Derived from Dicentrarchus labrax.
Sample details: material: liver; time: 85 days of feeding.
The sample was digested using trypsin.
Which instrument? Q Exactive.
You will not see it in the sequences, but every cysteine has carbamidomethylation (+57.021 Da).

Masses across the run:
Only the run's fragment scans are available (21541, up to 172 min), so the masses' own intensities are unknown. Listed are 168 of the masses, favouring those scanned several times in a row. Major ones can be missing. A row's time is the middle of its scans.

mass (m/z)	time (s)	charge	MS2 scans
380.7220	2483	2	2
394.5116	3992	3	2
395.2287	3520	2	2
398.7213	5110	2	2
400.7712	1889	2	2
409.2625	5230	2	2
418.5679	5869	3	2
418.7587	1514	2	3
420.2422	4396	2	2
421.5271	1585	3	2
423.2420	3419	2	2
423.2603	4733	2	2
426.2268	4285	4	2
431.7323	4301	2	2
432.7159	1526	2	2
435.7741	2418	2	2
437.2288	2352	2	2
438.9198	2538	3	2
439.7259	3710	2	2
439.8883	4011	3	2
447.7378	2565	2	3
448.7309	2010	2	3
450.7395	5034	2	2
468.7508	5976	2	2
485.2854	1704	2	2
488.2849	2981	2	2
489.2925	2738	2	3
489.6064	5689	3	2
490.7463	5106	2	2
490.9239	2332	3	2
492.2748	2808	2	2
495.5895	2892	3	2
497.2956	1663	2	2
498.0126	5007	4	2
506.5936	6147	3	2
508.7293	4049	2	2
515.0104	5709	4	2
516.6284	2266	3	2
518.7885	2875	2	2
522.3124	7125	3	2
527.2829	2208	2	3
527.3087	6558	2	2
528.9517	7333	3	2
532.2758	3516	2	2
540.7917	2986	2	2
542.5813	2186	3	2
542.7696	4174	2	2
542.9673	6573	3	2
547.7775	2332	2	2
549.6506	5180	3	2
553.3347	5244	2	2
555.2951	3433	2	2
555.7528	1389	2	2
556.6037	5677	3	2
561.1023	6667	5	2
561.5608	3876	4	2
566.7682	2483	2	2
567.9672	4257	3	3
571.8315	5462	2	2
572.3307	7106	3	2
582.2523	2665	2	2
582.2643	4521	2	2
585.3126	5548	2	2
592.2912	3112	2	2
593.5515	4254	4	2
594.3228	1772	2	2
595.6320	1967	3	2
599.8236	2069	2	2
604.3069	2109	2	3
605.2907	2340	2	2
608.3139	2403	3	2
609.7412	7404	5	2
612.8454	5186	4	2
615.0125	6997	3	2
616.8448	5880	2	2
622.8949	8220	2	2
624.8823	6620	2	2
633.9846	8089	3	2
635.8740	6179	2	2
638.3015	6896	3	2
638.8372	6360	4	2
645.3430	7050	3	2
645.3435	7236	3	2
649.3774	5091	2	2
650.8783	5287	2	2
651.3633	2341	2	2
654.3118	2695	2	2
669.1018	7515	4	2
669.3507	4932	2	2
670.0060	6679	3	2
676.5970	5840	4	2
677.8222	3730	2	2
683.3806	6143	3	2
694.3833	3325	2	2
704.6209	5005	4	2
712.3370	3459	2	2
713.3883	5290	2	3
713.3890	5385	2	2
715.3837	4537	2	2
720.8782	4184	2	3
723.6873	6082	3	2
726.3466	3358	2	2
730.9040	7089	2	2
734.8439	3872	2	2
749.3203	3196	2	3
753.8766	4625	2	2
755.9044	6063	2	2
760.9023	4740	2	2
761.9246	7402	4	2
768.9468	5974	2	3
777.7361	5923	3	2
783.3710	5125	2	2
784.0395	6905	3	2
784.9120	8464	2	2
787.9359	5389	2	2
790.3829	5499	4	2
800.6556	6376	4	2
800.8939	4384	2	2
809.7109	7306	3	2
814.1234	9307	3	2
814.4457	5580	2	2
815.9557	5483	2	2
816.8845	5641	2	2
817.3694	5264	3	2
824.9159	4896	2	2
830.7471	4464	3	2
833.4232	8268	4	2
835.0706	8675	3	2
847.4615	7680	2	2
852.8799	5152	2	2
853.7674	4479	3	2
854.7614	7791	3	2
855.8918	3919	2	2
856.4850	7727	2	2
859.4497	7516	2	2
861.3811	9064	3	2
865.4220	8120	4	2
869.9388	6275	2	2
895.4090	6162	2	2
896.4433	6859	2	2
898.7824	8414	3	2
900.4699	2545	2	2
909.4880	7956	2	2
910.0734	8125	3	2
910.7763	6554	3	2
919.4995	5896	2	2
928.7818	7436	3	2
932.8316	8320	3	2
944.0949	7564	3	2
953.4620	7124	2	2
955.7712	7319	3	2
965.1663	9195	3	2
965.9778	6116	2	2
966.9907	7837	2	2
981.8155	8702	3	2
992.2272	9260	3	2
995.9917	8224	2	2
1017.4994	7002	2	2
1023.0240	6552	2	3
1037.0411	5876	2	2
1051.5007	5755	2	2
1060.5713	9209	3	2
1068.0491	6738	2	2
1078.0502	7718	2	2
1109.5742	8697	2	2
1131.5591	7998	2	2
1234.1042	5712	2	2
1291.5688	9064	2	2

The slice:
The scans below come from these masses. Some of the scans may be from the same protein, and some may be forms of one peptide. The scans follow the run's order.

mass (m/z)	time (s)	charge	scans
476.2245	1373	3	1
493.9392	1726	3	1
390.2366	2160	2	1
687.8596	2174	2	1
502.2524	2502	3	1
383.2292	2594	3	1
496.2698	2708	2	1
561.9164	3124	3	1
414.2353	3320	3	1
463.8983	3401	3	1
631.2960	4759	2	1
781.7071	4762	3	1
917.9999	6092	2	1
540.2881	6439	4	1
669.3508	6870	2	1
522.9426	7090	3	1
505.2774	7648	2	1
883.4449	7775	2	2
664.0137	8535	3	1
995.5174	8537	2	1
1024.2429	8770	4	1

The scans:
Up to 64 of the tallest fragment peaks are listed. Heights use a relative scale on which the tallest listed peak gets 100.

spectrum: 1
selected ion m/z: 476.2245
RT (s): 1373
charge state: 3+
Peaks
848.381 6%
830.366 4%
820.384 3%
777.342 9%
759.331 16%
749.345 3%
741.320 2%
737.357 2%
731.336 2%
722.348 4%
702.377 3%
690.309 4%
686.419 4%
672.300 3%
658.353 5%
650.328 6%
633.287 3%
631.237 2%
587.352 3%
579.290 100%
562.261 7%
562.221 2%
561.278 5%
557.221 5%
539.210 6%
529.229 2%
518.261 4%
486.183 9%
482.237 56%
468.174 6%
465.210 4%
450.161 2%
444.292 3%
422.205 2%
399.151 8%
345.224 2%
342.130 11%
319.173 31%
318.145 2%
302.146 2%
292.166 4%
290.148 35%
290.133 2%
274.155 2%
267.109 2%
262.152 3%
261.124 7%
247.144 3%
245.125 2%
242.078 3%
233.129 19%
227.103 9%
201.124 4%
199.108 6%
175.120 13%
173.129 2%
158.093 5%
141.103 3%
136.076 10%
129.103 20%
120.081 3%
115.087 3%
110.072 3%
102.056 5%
Candidate: KYPEDGSAPYGSR - high
Annotation: {"y1": 175.120, "y2": 262.152, "y3": 319.173, "y4": 482.237, "y5": 579.290, "y5++": 290.148, "y6": 650.328, "y7": 737.357, "b2": 292.166, "b4": 518.261, "b5": 633.287, "b6": 690.309, "b7": 777.342, "b8": 848.381, "y1-NH3": 158.093, "y2-NH3": 245.125, "y3-NH3": 302.146, "y4-NH3": 465.210, "y5-H2O": 561.278, "y5-NH3": 562.261, "b2-H2O": 274.155, "b6-H2O": 672.300, "b7-H2O": 759.331, "b8-H2O": 830.366, "a7": 749.345, "a8": 820.384, "internal PE-CO": 199.108, "internal PE": 227.103, "internal YP-CO": 233.129, "internal YP": 261.124, "internal PYG": 318.145, "internal PED": 342.130, "internal PEDG": 399.151, "internal PEDGS": 486.183, "internal PEDGSA": 557.221, "imm. E": 102.056, "imm. Y": 136.076}

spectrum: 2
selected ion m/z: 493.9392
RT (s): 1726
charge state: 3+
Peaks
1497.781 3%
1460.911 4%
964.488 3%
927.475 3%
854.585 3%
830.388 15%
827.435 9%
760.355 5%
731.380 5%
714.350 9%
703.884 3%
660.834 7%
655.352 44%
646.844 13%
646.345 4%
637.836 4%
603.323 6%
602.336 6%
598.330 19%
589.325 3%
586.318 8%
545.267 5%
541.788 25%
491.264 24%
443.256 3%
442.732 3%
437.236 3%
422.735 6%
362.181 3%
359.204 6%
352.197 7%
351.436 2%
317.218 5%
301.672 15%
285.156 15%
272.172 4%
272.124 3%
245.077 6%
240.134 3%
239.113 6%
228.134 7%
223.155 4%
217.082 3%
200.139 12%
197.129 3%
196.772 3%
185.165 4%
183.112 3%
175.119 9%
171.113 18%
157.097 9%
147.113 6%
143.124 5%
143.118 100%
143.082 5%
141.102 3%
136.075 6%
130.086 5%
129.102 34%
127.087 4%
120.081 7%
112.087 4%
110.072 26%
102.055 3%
Candidate: GINLTHIESRPSR - high
Annotation: {"y1": 175.119, "y3": 359.204, "y5": 602.336, "y5++": 301.672, "y6": 731.380, "y7++": 422.735, "y8++": 491.264, "y9++": 541.788, "y10++": 598.330, "y11++": 655.352, "y11+++": 437.236, "b2": 171.113, "b3": 285.156, "y6-NH3": 714.350, "y7-NH3": 827.435, "y8-NH3": 964.488, "y10-H2O++": 589.325, "y11-H2O++": 646.345, "y11-NH3++": 646.844, "a2": 143.118, "internal IN-CO": 200.139, "internal ES": 217.082, "internal IN": 228.134, "internal TH": 239.113, "internal LTH": 352.197, "imm. E": 102.055, "imm. H": 110.072, "imm. R-NH3": 112.087}
Probable second peptide in the scan: GVDEGPDGLK [z=2] - y1 147.113, b2 157.097, b3 272.124, y3 317.218, y6 586.318, y8 830.388

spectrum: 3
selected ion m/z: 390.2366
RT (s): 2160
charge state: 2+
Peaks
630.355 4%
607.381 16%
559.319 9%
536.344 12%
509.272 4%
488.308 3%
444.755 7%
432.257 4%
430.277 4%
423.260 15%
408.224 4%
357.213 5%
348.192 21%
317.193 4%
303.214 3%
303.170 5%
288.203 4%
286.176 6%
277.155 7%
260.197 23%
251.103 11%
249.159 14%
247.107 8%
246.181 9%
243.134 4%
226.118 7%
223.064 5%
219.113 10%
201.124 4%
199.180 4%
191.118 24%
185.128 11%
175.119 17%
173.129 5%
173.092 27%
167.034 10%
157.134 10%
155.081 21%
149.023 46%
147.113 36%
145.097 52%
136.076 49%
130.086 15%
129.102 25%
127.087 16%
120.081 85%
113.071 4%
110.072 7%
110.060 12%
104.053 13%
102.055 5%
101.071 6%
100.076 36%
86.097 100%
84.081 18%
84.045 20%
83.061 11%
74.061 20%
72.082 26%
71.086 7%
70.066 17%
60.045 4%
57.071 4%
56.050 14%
Candidate: ATALYIK - high
Annotation: {"y1": 147.113, "y2": 260.197, "y3": 423.260, "y4": 536.344, "y5": 607.381, "b2": 173.092, "b4": 357.213, "y1-H2O": 129.102, "y1-NH3": 130.086, "b2-H2O": 155.081, "b3-H2O": 226.118, "a2": 145.097, "internal TAL": 286.176, "internal ALY": 348.192, "imm. T": 74.061, "imm. K-NH3": 84.081, "imm. L/I": 86.097, "imm. Y": 136.076}

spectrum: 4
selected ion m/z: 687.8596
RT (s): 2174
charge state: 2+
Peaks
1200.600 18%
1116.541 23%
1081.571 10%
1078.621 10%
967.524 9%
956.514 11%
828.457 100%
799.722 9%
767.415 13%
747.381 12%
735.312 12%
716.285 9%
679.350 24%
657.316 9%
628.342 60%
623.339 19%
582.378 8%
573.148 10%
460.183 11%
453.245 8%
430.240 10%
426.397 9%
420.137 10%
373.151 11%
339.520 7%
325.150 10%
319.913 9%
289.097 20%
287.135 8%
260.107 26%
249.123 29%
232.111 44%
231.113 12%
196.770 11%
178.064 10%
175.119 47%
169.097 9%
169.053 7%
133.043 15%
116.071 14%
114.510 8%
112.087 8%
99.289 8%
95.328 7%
Candidate: unidentified

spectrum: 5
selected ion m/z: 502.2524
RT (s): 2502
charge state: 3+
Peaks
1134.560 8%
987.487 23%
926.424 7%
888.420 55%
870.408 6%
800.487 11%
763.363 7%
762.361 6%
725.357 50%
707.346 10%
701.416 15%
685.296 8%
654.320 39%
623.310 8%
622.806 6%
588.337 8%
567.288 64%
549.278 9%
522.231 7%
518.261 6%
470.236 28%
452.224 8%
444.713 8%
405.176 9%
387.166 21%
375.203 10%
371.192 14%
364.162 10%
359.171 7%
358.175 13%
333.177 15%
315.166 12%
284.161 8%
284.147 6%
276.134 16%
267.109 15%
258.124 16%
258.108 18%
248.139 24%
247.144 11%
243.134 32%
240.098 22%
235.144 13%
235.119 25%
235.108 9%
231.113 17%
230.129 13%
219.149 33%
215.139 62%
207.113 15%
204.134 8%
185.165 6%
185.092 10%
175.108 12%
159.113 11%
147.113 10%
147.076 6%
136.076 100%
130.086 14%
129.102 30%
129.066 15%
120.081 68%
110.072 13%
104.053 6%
Candidate: IEQFVYASPHEGK - high
Annotation: {"y1": 147.113, "y2": 204.134, "y3": 333.177, "y4": 470.236, "y5": 567.288, "y5++": 284.147, "y6": 654.320, "y7": 725.357, "y8": 888.420, "y8++": 444.713, "y9": 987.487, "y10": 1134.560, "b2": 243.134, "b3": 371.192, "b4": 518.261, "y1-H2O": 129.102, "y1-NH3": 130.086, "y3-H2O": 315.166, "y4-H2O": 452.224, "y5-H2O": 549.278, "y7-H2O": 707.346, "y8-H2O": 870.408, "y11-H2O++": 622.806, "b6-NH3": 763.363, "a2": 215.139, "internal SP": 185.092, "internal YA-CO": 207.113, "internal FV-CO": 219.149, "internal YA": 235.108, "internal PH": 235.119, "internal EQ-H2O": 240.098, "internal FV": 247.144, "internal QF-CO": 248.139, "internal EQ": 258.108, "internal HE": 267.109, "internal QF": 276.134, "internal PHE": 364.162, "internal QFV": 375.203, "internal EQF-H2O": 387.166, "internal EQF": 405.176, "imm. H": 110.072, "imm. F": 120.081, "imm. Y": 136.076, "y11-H2O++ isotope": 623.310}

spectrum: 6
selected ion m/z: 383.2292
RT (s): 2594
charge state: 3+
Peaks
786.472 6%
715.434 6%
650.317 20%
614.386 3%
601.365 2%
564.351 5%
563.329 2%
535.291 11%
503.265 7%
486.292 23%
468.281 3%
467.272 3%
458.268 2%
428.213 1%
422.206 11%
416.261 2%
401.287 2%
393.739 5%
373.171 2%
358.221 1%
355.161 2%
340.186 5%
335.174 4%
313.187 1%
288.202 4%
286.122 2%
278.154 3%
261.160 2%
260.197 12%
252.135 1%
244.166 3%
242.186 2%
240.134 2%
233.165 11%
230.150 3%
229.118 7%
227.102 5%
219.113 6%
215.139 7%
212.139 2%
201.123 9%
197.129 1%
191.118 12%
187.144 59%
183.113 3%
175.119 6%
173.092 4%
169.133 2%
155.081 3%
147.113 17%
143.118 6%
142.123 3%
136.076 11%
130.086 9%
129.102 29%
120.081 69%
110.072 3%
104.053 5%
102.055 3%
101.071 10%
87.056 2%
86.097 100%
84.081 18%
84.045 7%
Candidate: TLFATKPELK - high
Annotation: {"y1": 147.113, "y2": 260.197, "y4": 486.292, "y5": 614.386, "y6": 715.434, "y6++": 358.221, "y7": 786.472, "y7++": 393.739, "y8++": 467.272, "b2": 215.139, "y1-H2O": 129.102, "y1-NH3": 130.086, "y2-H2O": 242.186, "y4-H2O": 468.281, "y8-H2O++": 458.268, "b2-H2O": 197.129, "a2": 187.144, "internal AT-H2O": 155.081, "internal AT": 173.092, "internal FA-CO": 191.118, "internal TK-H2O": 212.139, "internal FA": 219.113, "internal PE": 227.102, "internal TK": 230.150, "internal LF-CO": 233.165, "internal LF": 261.160, "internal PEL": 340.186, "imm. E-H2O": 84.045, "imm. K-NH3": 84.081, "imm. L/I": 86.097, "imm. E": 102.055, "imm. F": 120.081}
Probable second peptide in the scan: IDISGMK [z=2] - b2 229.118, y2 278.154, y3 335.174, y4 422.206, y5 535.291, y6 650.317

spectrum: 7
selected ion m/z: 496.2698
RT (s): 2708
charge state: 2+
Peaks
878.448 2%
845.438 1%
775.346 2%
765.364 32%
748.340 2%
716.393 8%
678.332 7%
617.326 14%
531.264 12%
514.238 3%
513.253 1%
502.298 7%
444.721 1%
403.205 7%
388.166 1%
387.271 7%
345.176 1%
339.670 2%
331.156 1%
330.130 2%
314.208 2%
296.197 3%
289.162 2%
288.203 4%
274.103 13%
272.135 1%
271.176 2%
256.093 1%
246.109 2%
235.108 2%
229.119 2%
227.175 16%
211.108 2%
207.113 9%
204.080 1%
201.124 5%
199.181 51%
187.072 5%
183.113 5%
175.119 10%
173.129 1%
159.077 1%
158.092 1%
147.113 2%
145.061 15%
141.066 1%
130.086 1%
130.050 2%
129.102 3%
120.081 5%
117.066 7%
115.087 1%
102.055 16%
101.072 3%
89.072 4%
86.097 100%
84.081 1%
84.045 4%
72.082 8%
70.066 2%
Candidate: LLSFQNNR - high
Annotation: {"y1": 175.119, "y2": 289.162, "y3": 403.205, "y4": 531.264, "y5": 678.332, "y5++": 339.670, "y6": 765.364, "y7": 878.448, "b2": 227.175, "b3": 314.208, "y1-NH3": 158.092, "y2-NH3": 272.135, "y4-H2O": 513.253, "y4-NH3": 514.238, "y5-NH3++": 331.156, "y6-NH3": 748.340, "b3-H2O": 296.197, "a2": 199.181, "internal LS-CO": 173.129, "internal LS-H2O": 183.113, "internal LS": 201.124, "internal SF-CO": 207.113, "internal SF": 235.108, "imm. Q-NH3": 84.045, "imm. L/I": 86.097, "imm. Q": 101.072, "imm. F": 120.081}

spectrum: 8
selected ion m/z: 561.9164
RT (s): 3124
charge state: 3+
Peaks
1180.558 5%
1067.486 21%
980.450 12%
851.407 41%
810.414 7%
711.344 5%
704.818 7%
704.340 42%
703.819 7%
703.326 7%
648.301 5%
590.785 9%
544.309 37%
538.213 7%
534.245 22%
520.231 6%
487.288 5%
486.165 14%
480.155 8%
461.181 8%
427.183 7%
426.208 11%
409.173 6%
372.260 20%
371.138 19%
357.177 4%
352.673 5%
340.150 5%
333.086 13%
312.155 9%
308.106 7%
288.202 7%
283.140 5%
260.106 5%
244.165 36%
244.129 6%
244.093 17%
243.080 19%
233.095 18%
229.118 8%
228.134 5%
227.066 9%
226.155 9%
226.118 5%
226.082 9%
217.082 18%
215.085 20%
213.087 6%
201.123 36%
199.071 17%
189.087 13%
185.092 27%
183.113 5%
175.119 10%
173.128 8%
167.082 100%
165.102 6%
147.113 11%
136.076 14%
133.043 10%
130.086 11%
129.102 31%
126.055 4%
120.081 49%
Candidate: EMQDLSEFCGDKPK - high
Annotation: {"y1": 147.113, "y2": 244.165, "y3": 372.260, "y4": 487.288, "y5": 544.309, "y6": 704.340, "y6++": 352.673, "y7": 851.407, "y7++": 426.208, "y8": 980.450, "y9": 1067.486, "y9++": 534.245, "y10": 1180.558, "y10++": 590.785, "y11++": 648.301, "y1-H2O": 129.102, "y1-NH3": 130.086, "y2-H2O": 226.155, "y12-H2O++": 703.326, "y12-NH3++": 703.819, "b2-H2O": 243.080, "b3-H2O": 371.138, "b4-H2O": 486.165, "a2": 233.095, "internal LS-CO": 173.128, "internal LS-H2O": 183.113, "internal SE-CO": 189.087, "internal SE-H2O": 199.071, "internal LS": 201.123, "internal SE": 217.082, "internal DL": 229.118, "internal QD": 244.093, "internal DK": 244.129, "internal MQ": 260.106, "internal FC": 308.106, "internal CGD": 333.086, "internal QDL": 357.177, "internal CGDK": 461.181, "internal FCGD": 480.155, "imm. F": 120.081, "imm. C(cam)": 133.043}

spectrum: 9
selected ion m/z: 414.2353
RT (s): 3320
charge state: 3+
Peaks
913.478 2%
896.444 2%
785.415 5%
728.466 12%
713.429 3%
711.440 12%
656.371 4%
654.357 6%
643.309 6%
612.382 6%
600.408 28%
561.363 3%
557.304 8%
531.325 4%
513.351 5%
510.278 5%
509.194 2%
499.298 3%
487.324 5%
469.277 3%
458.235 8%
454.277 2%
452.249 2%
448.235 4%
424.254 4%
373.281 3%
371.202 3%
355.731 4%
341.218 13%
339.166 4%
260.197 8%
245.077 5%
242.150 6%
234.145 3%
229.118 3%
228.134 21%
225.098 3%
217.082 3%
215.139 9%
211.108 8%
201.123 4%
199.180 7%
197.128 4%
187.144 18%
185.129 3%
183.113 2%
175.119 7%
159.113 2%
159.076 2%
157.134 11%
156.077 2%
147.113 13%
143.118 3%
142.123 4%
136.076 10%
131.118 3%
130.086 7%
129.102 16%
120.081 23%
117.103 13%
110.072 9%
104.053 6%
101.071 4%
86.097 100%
Candidate: ITLQEVVSHSK - high
Annotation: {"y1": 147.113, "y2": 234.145, "y3": 371.202, "y4": 458.235, "y5": 557.304, "y6": 656.371, "y7": 785.415, "y8": 913.478, "b2": 215.139, "y1-H2O": 129.102, "y1-NH3": 130.086, "y8-NH3": 896.444, "y8-H2O++": 448.235, "b2-H2O": 197.128, "a2": 187.144, "imm. L/I": 86.097, "imm. Q": 101.071, "imm. H": 110.072}

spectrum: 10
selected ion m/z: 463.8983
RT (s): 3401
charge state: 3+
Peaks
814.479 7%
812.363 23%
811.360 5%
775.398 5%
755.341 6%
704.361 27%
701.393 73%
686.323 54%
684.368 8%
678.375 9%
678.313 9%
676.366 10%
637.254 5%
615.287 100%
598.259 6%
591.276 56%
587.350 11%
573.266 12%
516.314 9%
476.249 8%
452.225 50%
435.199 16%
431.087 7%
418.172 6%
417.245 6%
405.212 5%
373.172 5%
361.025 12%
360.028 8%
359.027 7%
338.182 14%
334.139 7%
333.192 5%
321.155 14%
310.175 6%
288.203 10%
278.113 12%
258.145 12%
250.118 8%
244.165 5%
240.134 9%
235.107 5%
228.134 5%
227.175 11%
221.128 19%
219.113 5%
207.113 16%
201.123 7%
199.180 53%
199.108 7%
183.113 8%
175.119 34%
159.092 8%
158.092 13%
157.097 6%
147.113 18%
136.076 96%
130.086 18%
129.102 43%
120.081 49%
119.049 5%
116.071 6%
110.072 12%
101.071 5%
Candidate: KEFADIAYNYR - high
Annotation: {"y1": 175.119, "y2": 338.182, "y3": 452.225, "y4": 615.287, "y5": 686.323, "b2": 258.145, "b3": 405.212, "b4": 476.249, "b5": 591.276, "b6": 704.361, "b7": 775.398, "y1-NH3": 158.092, "y2-NH3": 321.155, "y3-NH3": 435.199, "y4-NH3": 598.259, "b2-H2O": 240.134, "b5-H2O": 573.266, "a6": 676.366, "internal AY-CO": 207.113, "internal FA": 219.113, "internal AY": 235.107, "internal YN-CO": 250.118, "internal YN": 278.113, "internal FAD": 334.139, "imm. F": 120.081, "imm. Y": 136.076}

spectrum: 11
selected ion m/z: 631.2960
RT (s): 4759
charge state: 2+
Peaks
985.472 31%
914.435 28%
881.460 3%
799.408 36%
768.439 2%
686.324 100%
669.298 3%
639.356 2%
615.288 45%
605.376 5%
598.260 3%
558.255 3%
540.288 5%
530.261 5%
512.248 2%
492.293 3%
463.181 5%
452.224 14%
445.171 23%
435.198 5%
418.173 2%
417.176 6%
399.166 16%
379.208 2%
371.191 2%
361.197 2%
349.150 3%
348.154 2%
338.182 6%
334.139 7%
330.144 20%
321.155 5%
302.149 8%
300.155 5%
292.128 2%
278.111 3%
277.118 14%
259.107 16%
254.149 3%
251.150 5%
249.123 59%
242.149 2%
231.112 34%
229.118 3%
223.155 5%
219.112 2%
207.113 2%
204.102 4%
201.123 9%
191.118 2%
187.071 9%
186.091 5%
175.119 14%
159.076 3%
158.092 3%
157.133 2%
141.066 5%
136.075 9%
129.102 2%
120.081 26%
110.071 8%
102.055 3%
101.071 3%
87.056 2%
Compared with scan 10, this peptide measures about 128.10 Da lighter. Shared peaks include that scan's y1, y2, y3, y4 and y5. Moved by the same mass: that scan's b3 to 277.118 (b2 here), b4 to 348.154 (b3 here), b5 to 463.181 (b4 here).
Candidate: EFADIAYNYR - high
Annotation: {"y1": 175.119, "y2": 338.182, "y3": 452.224, "y4": 615.288, "y5": 686.324, "y6": 799.408, "y7": 914.435, "y8": 985.472, "b2": 277.118, "b3": 348.154, "b4": 463.181, "y1-NH3": 158.092, "y2-NH3": 321.155, "y3-NH3": 435.198, "y4-NH3": 598.260, "y5-NH3": 669.298, "b2-H2O": 259.107, "b3-H2O": 330.144, "b4-H2O": 445.171, "b5-H2O": 558.255, "a1": 102.055, "a2": 249.123, "internal AD-CO": 159.076, "internal AD": 187.071, "internal FA-CO": 191.118, "internal DI-CO": 201.123, "internal FA": 219.112, "internal DI": 229.118, "internal YN": 278.111, "internal ADI": 300.155, "internal FAD": 334.139, "internal AYN": 349.150, "internal ADIA": 371.191, "imm. N": 87.056, "imm. F": 120.081, "imm. Y": 136.075}

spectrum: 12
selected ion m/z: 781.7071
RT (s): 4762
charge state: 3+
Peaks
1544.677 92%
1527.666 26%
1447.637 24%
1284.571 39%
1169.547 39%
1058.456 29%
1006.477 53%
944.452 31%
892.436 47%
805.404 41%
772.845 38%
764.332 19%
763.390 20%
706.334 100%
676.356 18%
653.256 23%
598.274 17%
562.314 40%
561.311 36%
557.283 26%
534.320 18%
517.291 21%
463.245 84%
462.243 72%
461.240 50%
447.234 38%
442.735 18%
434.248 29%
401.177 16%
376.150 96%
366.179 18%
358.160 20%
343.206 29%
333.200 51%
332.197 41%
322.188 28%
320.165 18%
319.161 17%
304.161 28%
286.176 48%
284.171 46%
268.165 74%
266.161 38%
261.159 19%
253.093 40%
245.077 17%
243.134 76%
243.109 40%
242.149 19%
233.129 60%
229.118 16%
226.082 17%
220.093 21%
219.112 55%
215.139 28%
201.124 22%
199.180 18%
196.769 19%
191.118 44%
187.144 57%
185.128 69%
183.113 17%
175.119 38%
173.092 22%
Candidate: IATLNQGTPYDYNSVMQYHK - high
Annotation: {"y2": 284.171, "y3": 447.234, "y5": 706.334, "y6": 805.404, "y7": 892.436, "y8": 1006.477, "y9": 1169.547, "y10": 1284.571, "y11": 1447.637, "y12": 1544.677, "y12++": 772.845, "b2": 185.128, "b3": 286.176, "y2-H2O": 266.161, "y4-H2O": 557.283, "y12-NH3": 1527.666, "y12-NH3++": 764.332, "b3-H2O": 268.165, "internal PYD": 376.150, "internal NQGT": 401.177, "internal PYDYN": 653.256}

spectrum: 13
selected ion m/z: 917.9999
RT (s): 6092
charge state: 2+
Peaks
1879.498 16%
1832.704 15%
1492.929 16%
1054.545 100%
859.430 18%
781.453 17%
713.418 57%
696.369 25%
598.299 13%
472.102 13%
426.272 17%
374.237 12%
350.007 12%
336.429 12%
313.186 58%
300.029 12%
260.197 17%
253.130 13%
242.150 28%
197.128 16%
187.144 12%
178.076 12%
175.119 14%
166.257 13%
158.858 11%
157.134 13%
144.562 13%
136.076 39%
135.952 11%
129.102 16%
Candidate: ALQIQNIPEDPVEQLK - fairly high
Annotation: {"y2": 260.197, "y6": 713.418, "y9": 1054.545, "b3": 313.186, "b4": 426.272, "b7": 781.453, "y1-H2O": 129.102, "y12-H2O++": 696.369, "a2": 157.134, "internal PV": 197.128, "internal LQ": 242.150}

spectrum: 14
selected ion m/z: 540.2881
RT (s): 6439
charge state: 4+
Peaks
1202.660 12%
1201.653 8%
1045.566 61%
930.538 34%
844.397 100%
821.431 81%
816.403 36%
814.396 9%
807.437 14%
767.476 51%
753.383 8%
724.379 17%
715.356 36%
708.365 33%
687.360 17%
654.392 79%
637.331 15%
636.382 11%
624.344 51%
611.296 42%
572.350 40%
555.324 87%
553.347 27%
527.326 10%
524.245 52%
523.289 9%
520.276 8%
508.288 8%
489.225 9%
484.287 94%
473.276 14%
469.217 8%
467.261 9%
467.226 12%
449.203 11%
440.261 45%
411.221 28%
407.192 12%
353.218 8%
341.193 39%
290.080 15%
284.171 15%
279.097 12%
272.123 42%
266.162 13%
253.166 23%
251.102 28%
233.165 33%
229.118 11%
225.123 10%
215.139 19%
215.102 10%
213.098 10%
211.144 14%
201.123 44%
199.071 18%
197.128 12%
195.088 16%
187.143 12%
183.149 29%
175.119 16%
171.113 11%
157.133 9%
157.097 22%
Candidate: IRVDACELGVDYLTIVGHK - high
Annotation: {"y2": 284.171, "y3": 341.193, "y4": 440.261, "y5": 553.347, "y6": 654.392, "y7": 767.476, "y8": 930.538, "y9": 1045.566, "y9++": 523.289, "y11": 1201.653, "b4": 484.287, "b5": 555.324, "b6": 715.356, "b7": 844.397, "y2-H2O": 266.162, "y6-H2O": 636.382, "b2-NH3": 253.166, "b4-NH3": 467.261, "a5": 527.326, "a6": 687.360, "a7": 816.403, "internal GV": 157.097, "internal LG": 171.113, "internal LT-CO": 187.143, "internal GH": 195.088, "internal LT-H2O": 197.128, "internal VD": 215.102, "internal LT": 215.139, "internal DY-CO": 251.102, "internal GVD": 272.123, "internal DY": 279.097, "internal CE": 290.080, "y11 isotope": 1202.660}

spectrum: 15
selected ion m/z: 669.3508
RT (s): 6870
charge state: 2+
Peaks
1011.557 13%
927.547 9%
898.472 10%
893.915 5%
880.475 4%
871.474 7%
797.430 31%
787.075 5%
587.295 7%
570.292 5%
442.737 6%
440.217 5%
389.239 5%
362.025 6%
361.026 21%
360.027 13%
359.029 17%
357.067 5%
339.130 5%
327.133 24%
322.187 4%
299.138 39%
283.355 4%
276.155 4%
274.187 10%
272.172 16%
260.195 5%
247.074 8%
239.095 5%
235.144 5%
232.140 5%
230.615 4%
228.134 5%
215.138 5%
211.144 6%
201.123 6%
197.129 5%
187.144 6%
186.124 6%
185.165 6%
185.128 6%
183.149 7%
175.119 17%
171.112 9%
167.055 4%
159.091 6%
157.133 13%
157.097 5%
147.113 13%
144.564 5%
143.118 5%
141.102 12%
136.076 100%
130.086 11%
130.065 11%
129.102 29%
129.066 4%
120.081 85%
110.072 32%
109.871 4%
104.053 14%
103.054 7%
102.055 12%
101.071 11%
Candidate: YYLTPLWEPR - high
Annotation: {"y1": 175.119, "y2": 272.172, "y4": 587.295, "y6": 797.430, "y7": 898.472, "y8": 1011.557, "b2": 327.133, "b3": 440.217, "a2": 299.138, "imm. E": 102.055, "imm. Y": 136.076, "imm. W": 159.091}

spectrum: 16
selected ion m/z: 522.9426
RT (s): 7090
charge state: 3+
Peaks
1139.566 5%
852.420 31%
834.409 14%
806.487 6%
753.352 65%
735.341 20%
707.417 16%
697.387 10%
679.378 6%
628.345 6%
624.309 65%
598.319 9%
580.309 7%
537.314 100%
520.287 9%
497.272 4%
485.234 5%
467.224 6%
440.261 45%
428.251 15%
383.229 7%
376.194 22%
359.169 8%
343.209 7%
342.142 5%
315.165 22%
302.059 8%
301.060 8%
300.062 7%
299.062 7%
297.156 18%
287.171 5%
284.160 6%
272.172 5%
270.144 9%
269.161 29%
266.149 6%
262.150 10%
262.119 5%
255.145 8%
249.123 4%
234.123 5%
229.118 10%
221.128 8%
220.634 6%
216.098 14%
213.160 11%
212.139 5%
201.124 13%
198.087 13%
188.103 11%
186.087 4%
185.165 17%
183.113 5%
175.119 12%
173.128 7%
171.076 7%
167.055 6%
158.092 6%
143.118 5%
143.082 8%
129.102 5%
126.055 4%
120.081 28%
Candidate: NTVLSTVVETFNSR - high
Annotation: {"y1": 175.119, "y2": 262.150, "y3": 376.194, "y5": 624.309, "y6": 753.352, "y7": 852.420, "y10": 1139.566, "b2": 216.098, "b3": 315.165, "b4": 428.251, "y1-NH3": 158.092, "y3-NH3": 359.169, "y6-H2O": 735.341, "y7-H2O": 834.409, "b2-H2O": 198.087, "b3-H2O": 297.156, "b5-H2O": 497.272, "b6-H2O": 598.319, "b7-H2O": 697.387, "a2": 188.103, "a3": 287.171, "internal TV-CO": 173.128, "internal TV-H2O": 183.113, "internal VL-CO": 185.165, "internal TV": 201.124, "internal VL": 213.160, "internal TF-CO": 221.128, "internal VE": 229.118, "internal FN-CO": 234.123, "internal TF": 249.123, "internal FN": 262.119, "imm. F": 120.081}

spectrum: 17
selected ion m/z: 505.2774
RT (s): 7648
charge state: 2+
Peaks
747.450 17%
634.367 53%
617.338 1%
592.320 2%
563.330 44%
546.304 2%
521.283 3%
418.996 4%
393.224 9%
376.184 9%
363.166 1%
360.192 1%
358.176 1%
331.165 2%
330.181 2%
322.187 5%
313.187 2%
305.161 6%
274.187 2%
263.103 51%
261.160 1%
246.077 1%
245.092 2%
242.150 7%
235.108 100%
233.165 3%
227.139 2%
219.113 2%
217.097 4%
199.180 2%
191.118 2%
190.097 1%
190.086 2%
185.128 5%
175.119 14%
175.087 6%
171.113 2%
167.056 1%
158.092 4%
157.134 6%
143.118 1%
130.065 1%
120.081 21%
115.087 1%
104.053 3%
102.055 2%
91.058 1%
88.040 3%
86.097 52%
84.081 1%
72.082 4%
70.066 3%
Candidate: DFLAGLAFR - high
Annotation: {"y1": 175.119, "y2": 322.187, "y3": 393.224, "y5": 563.330, "y6": 634.367, "y7": 747.450, "b2": 263.103, "b3": 376.184, "y1-NH3": 158.092, "y2-NH3": 305.161, "y5-NH3": 546.304, "b2-H2O": 245.092, "b3-H2O": 358.176, "a1": 88.040, "a2": 235.108, "internal GL-CO": 143.118, "internal LA-CO": 157.134, "internal GL": 171.113, "internal LA": 185.128, "internal AF-CO": 191.118, "internal AF": 219.113, "internal FL-CO": 233.165, "internal LAG": 242.150, "internal FL": 261.160, "internal AGLA": 313.187, "imm. L/I": 86.097, "imm. F": 120.081}

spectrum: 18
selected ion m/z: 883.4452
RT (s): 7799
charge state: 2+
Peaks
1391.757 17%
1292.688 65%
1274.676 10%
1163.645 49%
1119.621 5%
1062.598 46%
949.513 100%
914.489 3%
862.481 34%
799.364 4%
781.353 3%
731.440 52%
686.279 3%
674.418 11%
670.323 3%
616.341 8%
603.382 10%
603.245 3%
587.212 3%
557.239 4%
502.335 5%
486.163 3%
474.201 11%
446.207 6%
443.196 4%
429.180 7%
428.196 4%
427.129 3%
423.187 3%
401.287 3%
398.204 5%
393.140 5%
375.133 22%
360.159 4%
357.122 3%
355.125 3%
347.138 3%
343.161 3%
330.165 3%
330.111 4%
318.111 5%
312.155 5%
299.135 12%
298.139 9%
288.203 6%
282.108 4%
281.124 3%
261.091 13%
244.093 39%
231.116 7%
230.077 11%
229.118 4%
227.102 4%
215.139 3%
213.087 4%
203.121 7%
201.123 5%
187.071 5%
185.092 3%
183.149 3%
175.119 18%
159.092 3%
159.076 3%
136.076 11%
Candidate: no confident match

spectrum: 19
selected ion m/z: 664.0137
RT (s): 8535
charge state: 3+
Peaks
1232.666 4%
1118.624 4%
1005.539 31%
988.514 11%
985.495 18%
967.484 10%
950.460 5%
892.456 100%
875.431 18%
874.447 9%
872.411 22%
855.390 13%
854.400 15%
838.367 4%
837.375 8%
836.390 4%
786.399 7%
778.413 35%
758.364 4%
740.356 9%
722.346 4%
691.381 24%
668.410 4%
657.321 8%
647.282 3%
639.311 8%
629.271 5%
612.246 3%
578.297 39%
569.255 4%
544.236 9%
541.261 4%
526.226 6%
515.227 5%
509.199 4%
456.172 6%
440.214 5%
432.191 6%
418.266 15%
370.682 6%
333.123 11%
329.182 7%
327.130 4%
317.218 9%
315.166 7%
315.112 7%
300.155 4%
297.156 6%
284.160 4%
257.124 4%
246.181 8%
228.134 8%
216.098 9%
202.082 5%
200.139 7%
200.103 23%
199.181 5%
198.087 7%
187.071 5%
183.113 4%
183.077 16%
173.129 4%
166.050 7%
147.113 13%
Candidate: AQGTGELTNLLNSICTAVK - high
Annotation: {"y1": 147.113, "y2": 246.181, "y3": 317.218, "y4": 418.266, "y5": 578.297, "y6": 691.381, "y7": 778.413, "y8": 892.456, "y9": 1005.539, "y10": 1118.624, "y11": 1232.666, "b2": 200.103, "b3": 257.124, "b6": 544.236, "b7": 657.321, "b8": 758.364, "b9": 872.411, "b10": 985.495, "y8-H2O": 874.447, "y8-NH3": 875.431, "y9-NH3": 988.514, "b2-NH3": 183.077, "b6-H2O": 526.226, "b7-H2O": 639.311, "b8-H2O": 740.356, "b9-H2O": 854.400, "b9-NH3": 855.390, "b10-H2O": 967.484, "internal GE": 187.071, "internal TN-H2O": 198.087, "internal NL-CO": 200.139, "internal NS": 202.082, "internal TN": 216.098, "internal NL": 228.134, "internal LNS-H2O": 297.156, "internal GEL": 300.155, "internal CTA-H2O": 315.112, "internal LNS": 315.166, "internal LTN": 329.182, "internal CTA": 333.123, "internal CTAV": 432.191}

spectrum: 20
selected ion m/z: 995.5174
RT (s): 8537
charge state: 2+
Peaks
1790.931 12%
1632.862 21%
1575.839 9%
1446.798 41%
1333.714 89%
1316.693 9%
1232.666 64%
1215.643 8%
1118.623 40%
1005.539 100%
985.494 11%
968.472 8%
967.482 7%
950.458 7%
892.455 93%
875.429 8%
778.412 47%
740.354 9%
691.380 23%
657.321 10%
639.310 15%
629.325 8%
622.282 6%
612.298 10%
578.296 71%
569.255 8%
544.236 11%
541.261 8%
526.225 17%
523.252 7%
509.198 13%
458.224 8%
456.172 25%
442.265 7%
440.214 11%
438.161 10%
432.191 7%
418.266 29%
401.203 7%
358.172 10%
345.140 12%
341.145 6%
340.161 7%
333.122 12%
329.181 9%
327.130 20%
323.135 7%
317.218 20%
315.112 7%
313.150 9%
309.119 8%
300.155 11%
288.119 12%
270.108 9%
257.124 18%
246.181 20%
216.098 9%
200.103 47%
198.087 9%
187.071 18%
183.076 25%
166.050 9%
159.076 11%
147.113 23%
The same neutral mass as scan 19, at another charge and at about the same time. Recurring here: scan 19's y4, y5, y6, y7, y8, y9, y10 and y11.
Candidate: AQGTGELTNLLNSICTAVK - high
Annotation: {"y1": 147.113, "y2": 246.181, "y3": 317.218, "y4": 418.266, "y5": 578.296, "y6": 691.380, "y7": 778.412, "y8": 892.455, "y9": 1005.539, "y10": 1118.623, "y11": 1232.666, "y12": 1333.714, "y13": 1446.798, "y14": 1575.839, "y15": 1632.862, "y17": 1790.931, "b2": 200.103, "b3": 257.124, "b4": 358.172, "b6": 544.236, "b7": 657.321, "b10": 985.494, "y8-NH3": 875.429, "y11-NH3": 1215.643, "y12-NH3": 1316.693, "b2-NH3": 183.076, "b4-H2O": 340.161, "b4-NH3": 341.145, "b6-H2O": 526.225, "b7-H2O": 639.310, "b8-H2O": 740.354, "b10-H2O": 967.482, "b10-NH3": 968.472, "a7": 629.325, "internal GT": 159.076, "internal GE": 187.071, "internal TN-H2O": 198.087, "internal TN": 216.098, "internal TGE-H2O": 270.108, "internal TGE": 288.119, "internal GEL": 300.155, "internal CTA-H2O": 315.112, "internal LTN": 329.181, "internal CTA": 333.122, "internal GTGE": 345.140, "internal TGEL": 401.203, "internal CTAV": 432.191, "internal LTNL": 442.265, "internal ELTN": 458.224}

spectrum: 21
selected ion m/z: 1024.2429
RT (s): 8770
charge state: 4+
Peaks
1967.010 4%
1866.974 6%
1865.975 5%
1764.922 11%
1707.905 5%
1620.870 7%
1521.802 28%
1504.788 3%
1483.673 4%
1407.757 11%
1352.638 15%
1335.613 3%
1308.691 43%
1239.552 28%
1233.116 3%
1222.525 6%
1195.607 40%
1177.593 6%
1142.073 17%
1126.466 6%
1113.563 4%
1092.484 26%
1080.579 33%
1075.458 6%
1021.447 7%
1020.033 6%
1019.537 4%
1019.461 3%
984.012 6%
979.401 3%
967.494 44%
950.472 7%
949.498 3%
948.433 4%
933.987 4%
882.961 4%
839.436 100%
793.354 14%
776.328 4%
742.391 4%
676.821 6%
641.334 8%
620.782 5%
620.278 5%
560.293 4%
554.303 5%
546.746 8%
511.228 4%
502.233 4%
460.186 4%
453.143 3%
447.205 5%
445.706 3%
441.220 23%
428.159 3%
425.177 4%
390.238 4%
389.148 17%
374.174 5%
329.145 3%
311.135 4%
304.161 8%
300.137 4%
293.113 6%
Candidate: LLYECNPMAFIMEQAGGMATTGSVNVLDIQPTSIHER - high
Annotation: {"y2": 304.161, "y3": 441.220, "y4": 554.303, "y5": 641.334, "y6": 742.391, "y7": 839.436, "y8": 967.494, "y9": 1080.579, "y10": 1195.607, "y11": 1308.691, "y12": 1407.757, "y13": 1521.802, "y14": 1620.870, "y15": 1707.905, "y16": 1764.922, "y16++": 882.961, "y17": 1865.975, "y18": 1967.010, "y18++": 984.012, "y19++": 1019.537, "y21++": 1113.563, "y22++": 1142.073, "y23++": 1177.593, "b3": 390.238, "b6": 793.354, "b8": 1021.447, "b9": 1092.484, "b10": 1239.552, "b11": 1352.638, "b12": 1483.673, "y8-NH3": 950.472, "y24-NH3++": 1233.116, "b6-NH3": 776.328, "b9-NH3": 1075.458, "b10-NH3": 1222.525, "b11-NH3": 1335.613, "internal YE": 293.113, "internal PMA": 300.137, "internal EQA-H2O": 311.135, "internal EQA": 329.145, "internal IME": 374.174, "internal MEQ": 389.148, "internal PMAF": 447.205, "internal YEC": 453.143, "internal MEQA": 460.186, "internal IMEQ": 502.233, "internal PMAFI": 560.293, "y19++ isotope": 1020.033, "y17 isotope": 1866.974}

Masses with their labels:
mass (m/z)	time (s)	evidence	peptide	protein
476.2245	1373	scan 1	KYPEDGSAPYGSR	fbp1b
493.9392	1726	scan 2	GINLTHIESRPSR	pah
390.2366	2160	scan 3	ATALYIK	Zgc:85777 (A0A8P4FYT5)
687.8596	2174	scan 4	unlabelled	-
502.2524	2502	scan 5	IEQFVYASPHEGK	sars1
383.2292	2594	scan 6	TLFATKPELK	trim25
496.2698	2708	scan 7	LLSFQNNR	Ferritin (A0A8C4NT77)
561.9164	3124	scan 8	EMQDLSEFCGDKPK	ccdc47
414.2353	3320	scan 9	ITLQEVVSHSK	iqgap1
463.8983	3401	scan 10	KEFADIAYNYR	pah
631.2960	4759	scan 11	EFADIAYNYR	pah
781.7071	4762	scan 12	IATLNQGTPYDYNSVMQYHK	Metalloendopeptidase (A0A8C4HQH0)
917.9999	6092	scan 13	ALQIQNIPEDPVEQLK	Threonine synthase like 1 (A0A8C4HX15)
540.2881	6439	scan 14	IRVDACELGVDYLTIVGHK	Selenocysteine lyase (A0A8C4HXP0)
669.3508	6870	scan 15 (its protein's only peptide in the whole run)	YYLTPLWEPR	tspy (rests on one peptide)
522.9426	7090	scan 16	NTVLSTVVETFNSR	trim25
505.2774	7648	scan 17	DFLAGLAFR	pah
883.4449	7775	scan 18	unlabelled	-
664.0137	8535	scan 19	AQGTGELTNLLNSICTAVK	fbp1b
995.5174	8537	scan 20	AQGTGELTNLLNSICTAVK	fbp1b
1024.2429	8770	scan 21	LLYECNPMAFIMEQAGGMATTGSVNVLDIQPTSIHER	fbp1b

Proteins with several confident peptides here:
- Scans 1, 19, 20 and 21: 3 peptides of Fructose-1,6-bisphosphatase 1 (fbp1b, A0A8C4GRA8). These scans cover residues 25-43, 232-244 and 278-314 of its 337 residues.
- Scans 2, 10, 11 and 17: 4 peptides of Phenylalanine-4-hydroxylase (pah, A0A8C4NXA4). These scans cover residues 67-79, 167-177 and 261-269 of its 460 residues.
- Scans 6 and 16: 2 peptides of RING-type E3 ubiquitin transferase (trim25, A0A8C4F4N8). These scans cover residues 59-68 and 70-83 of its 698 residues.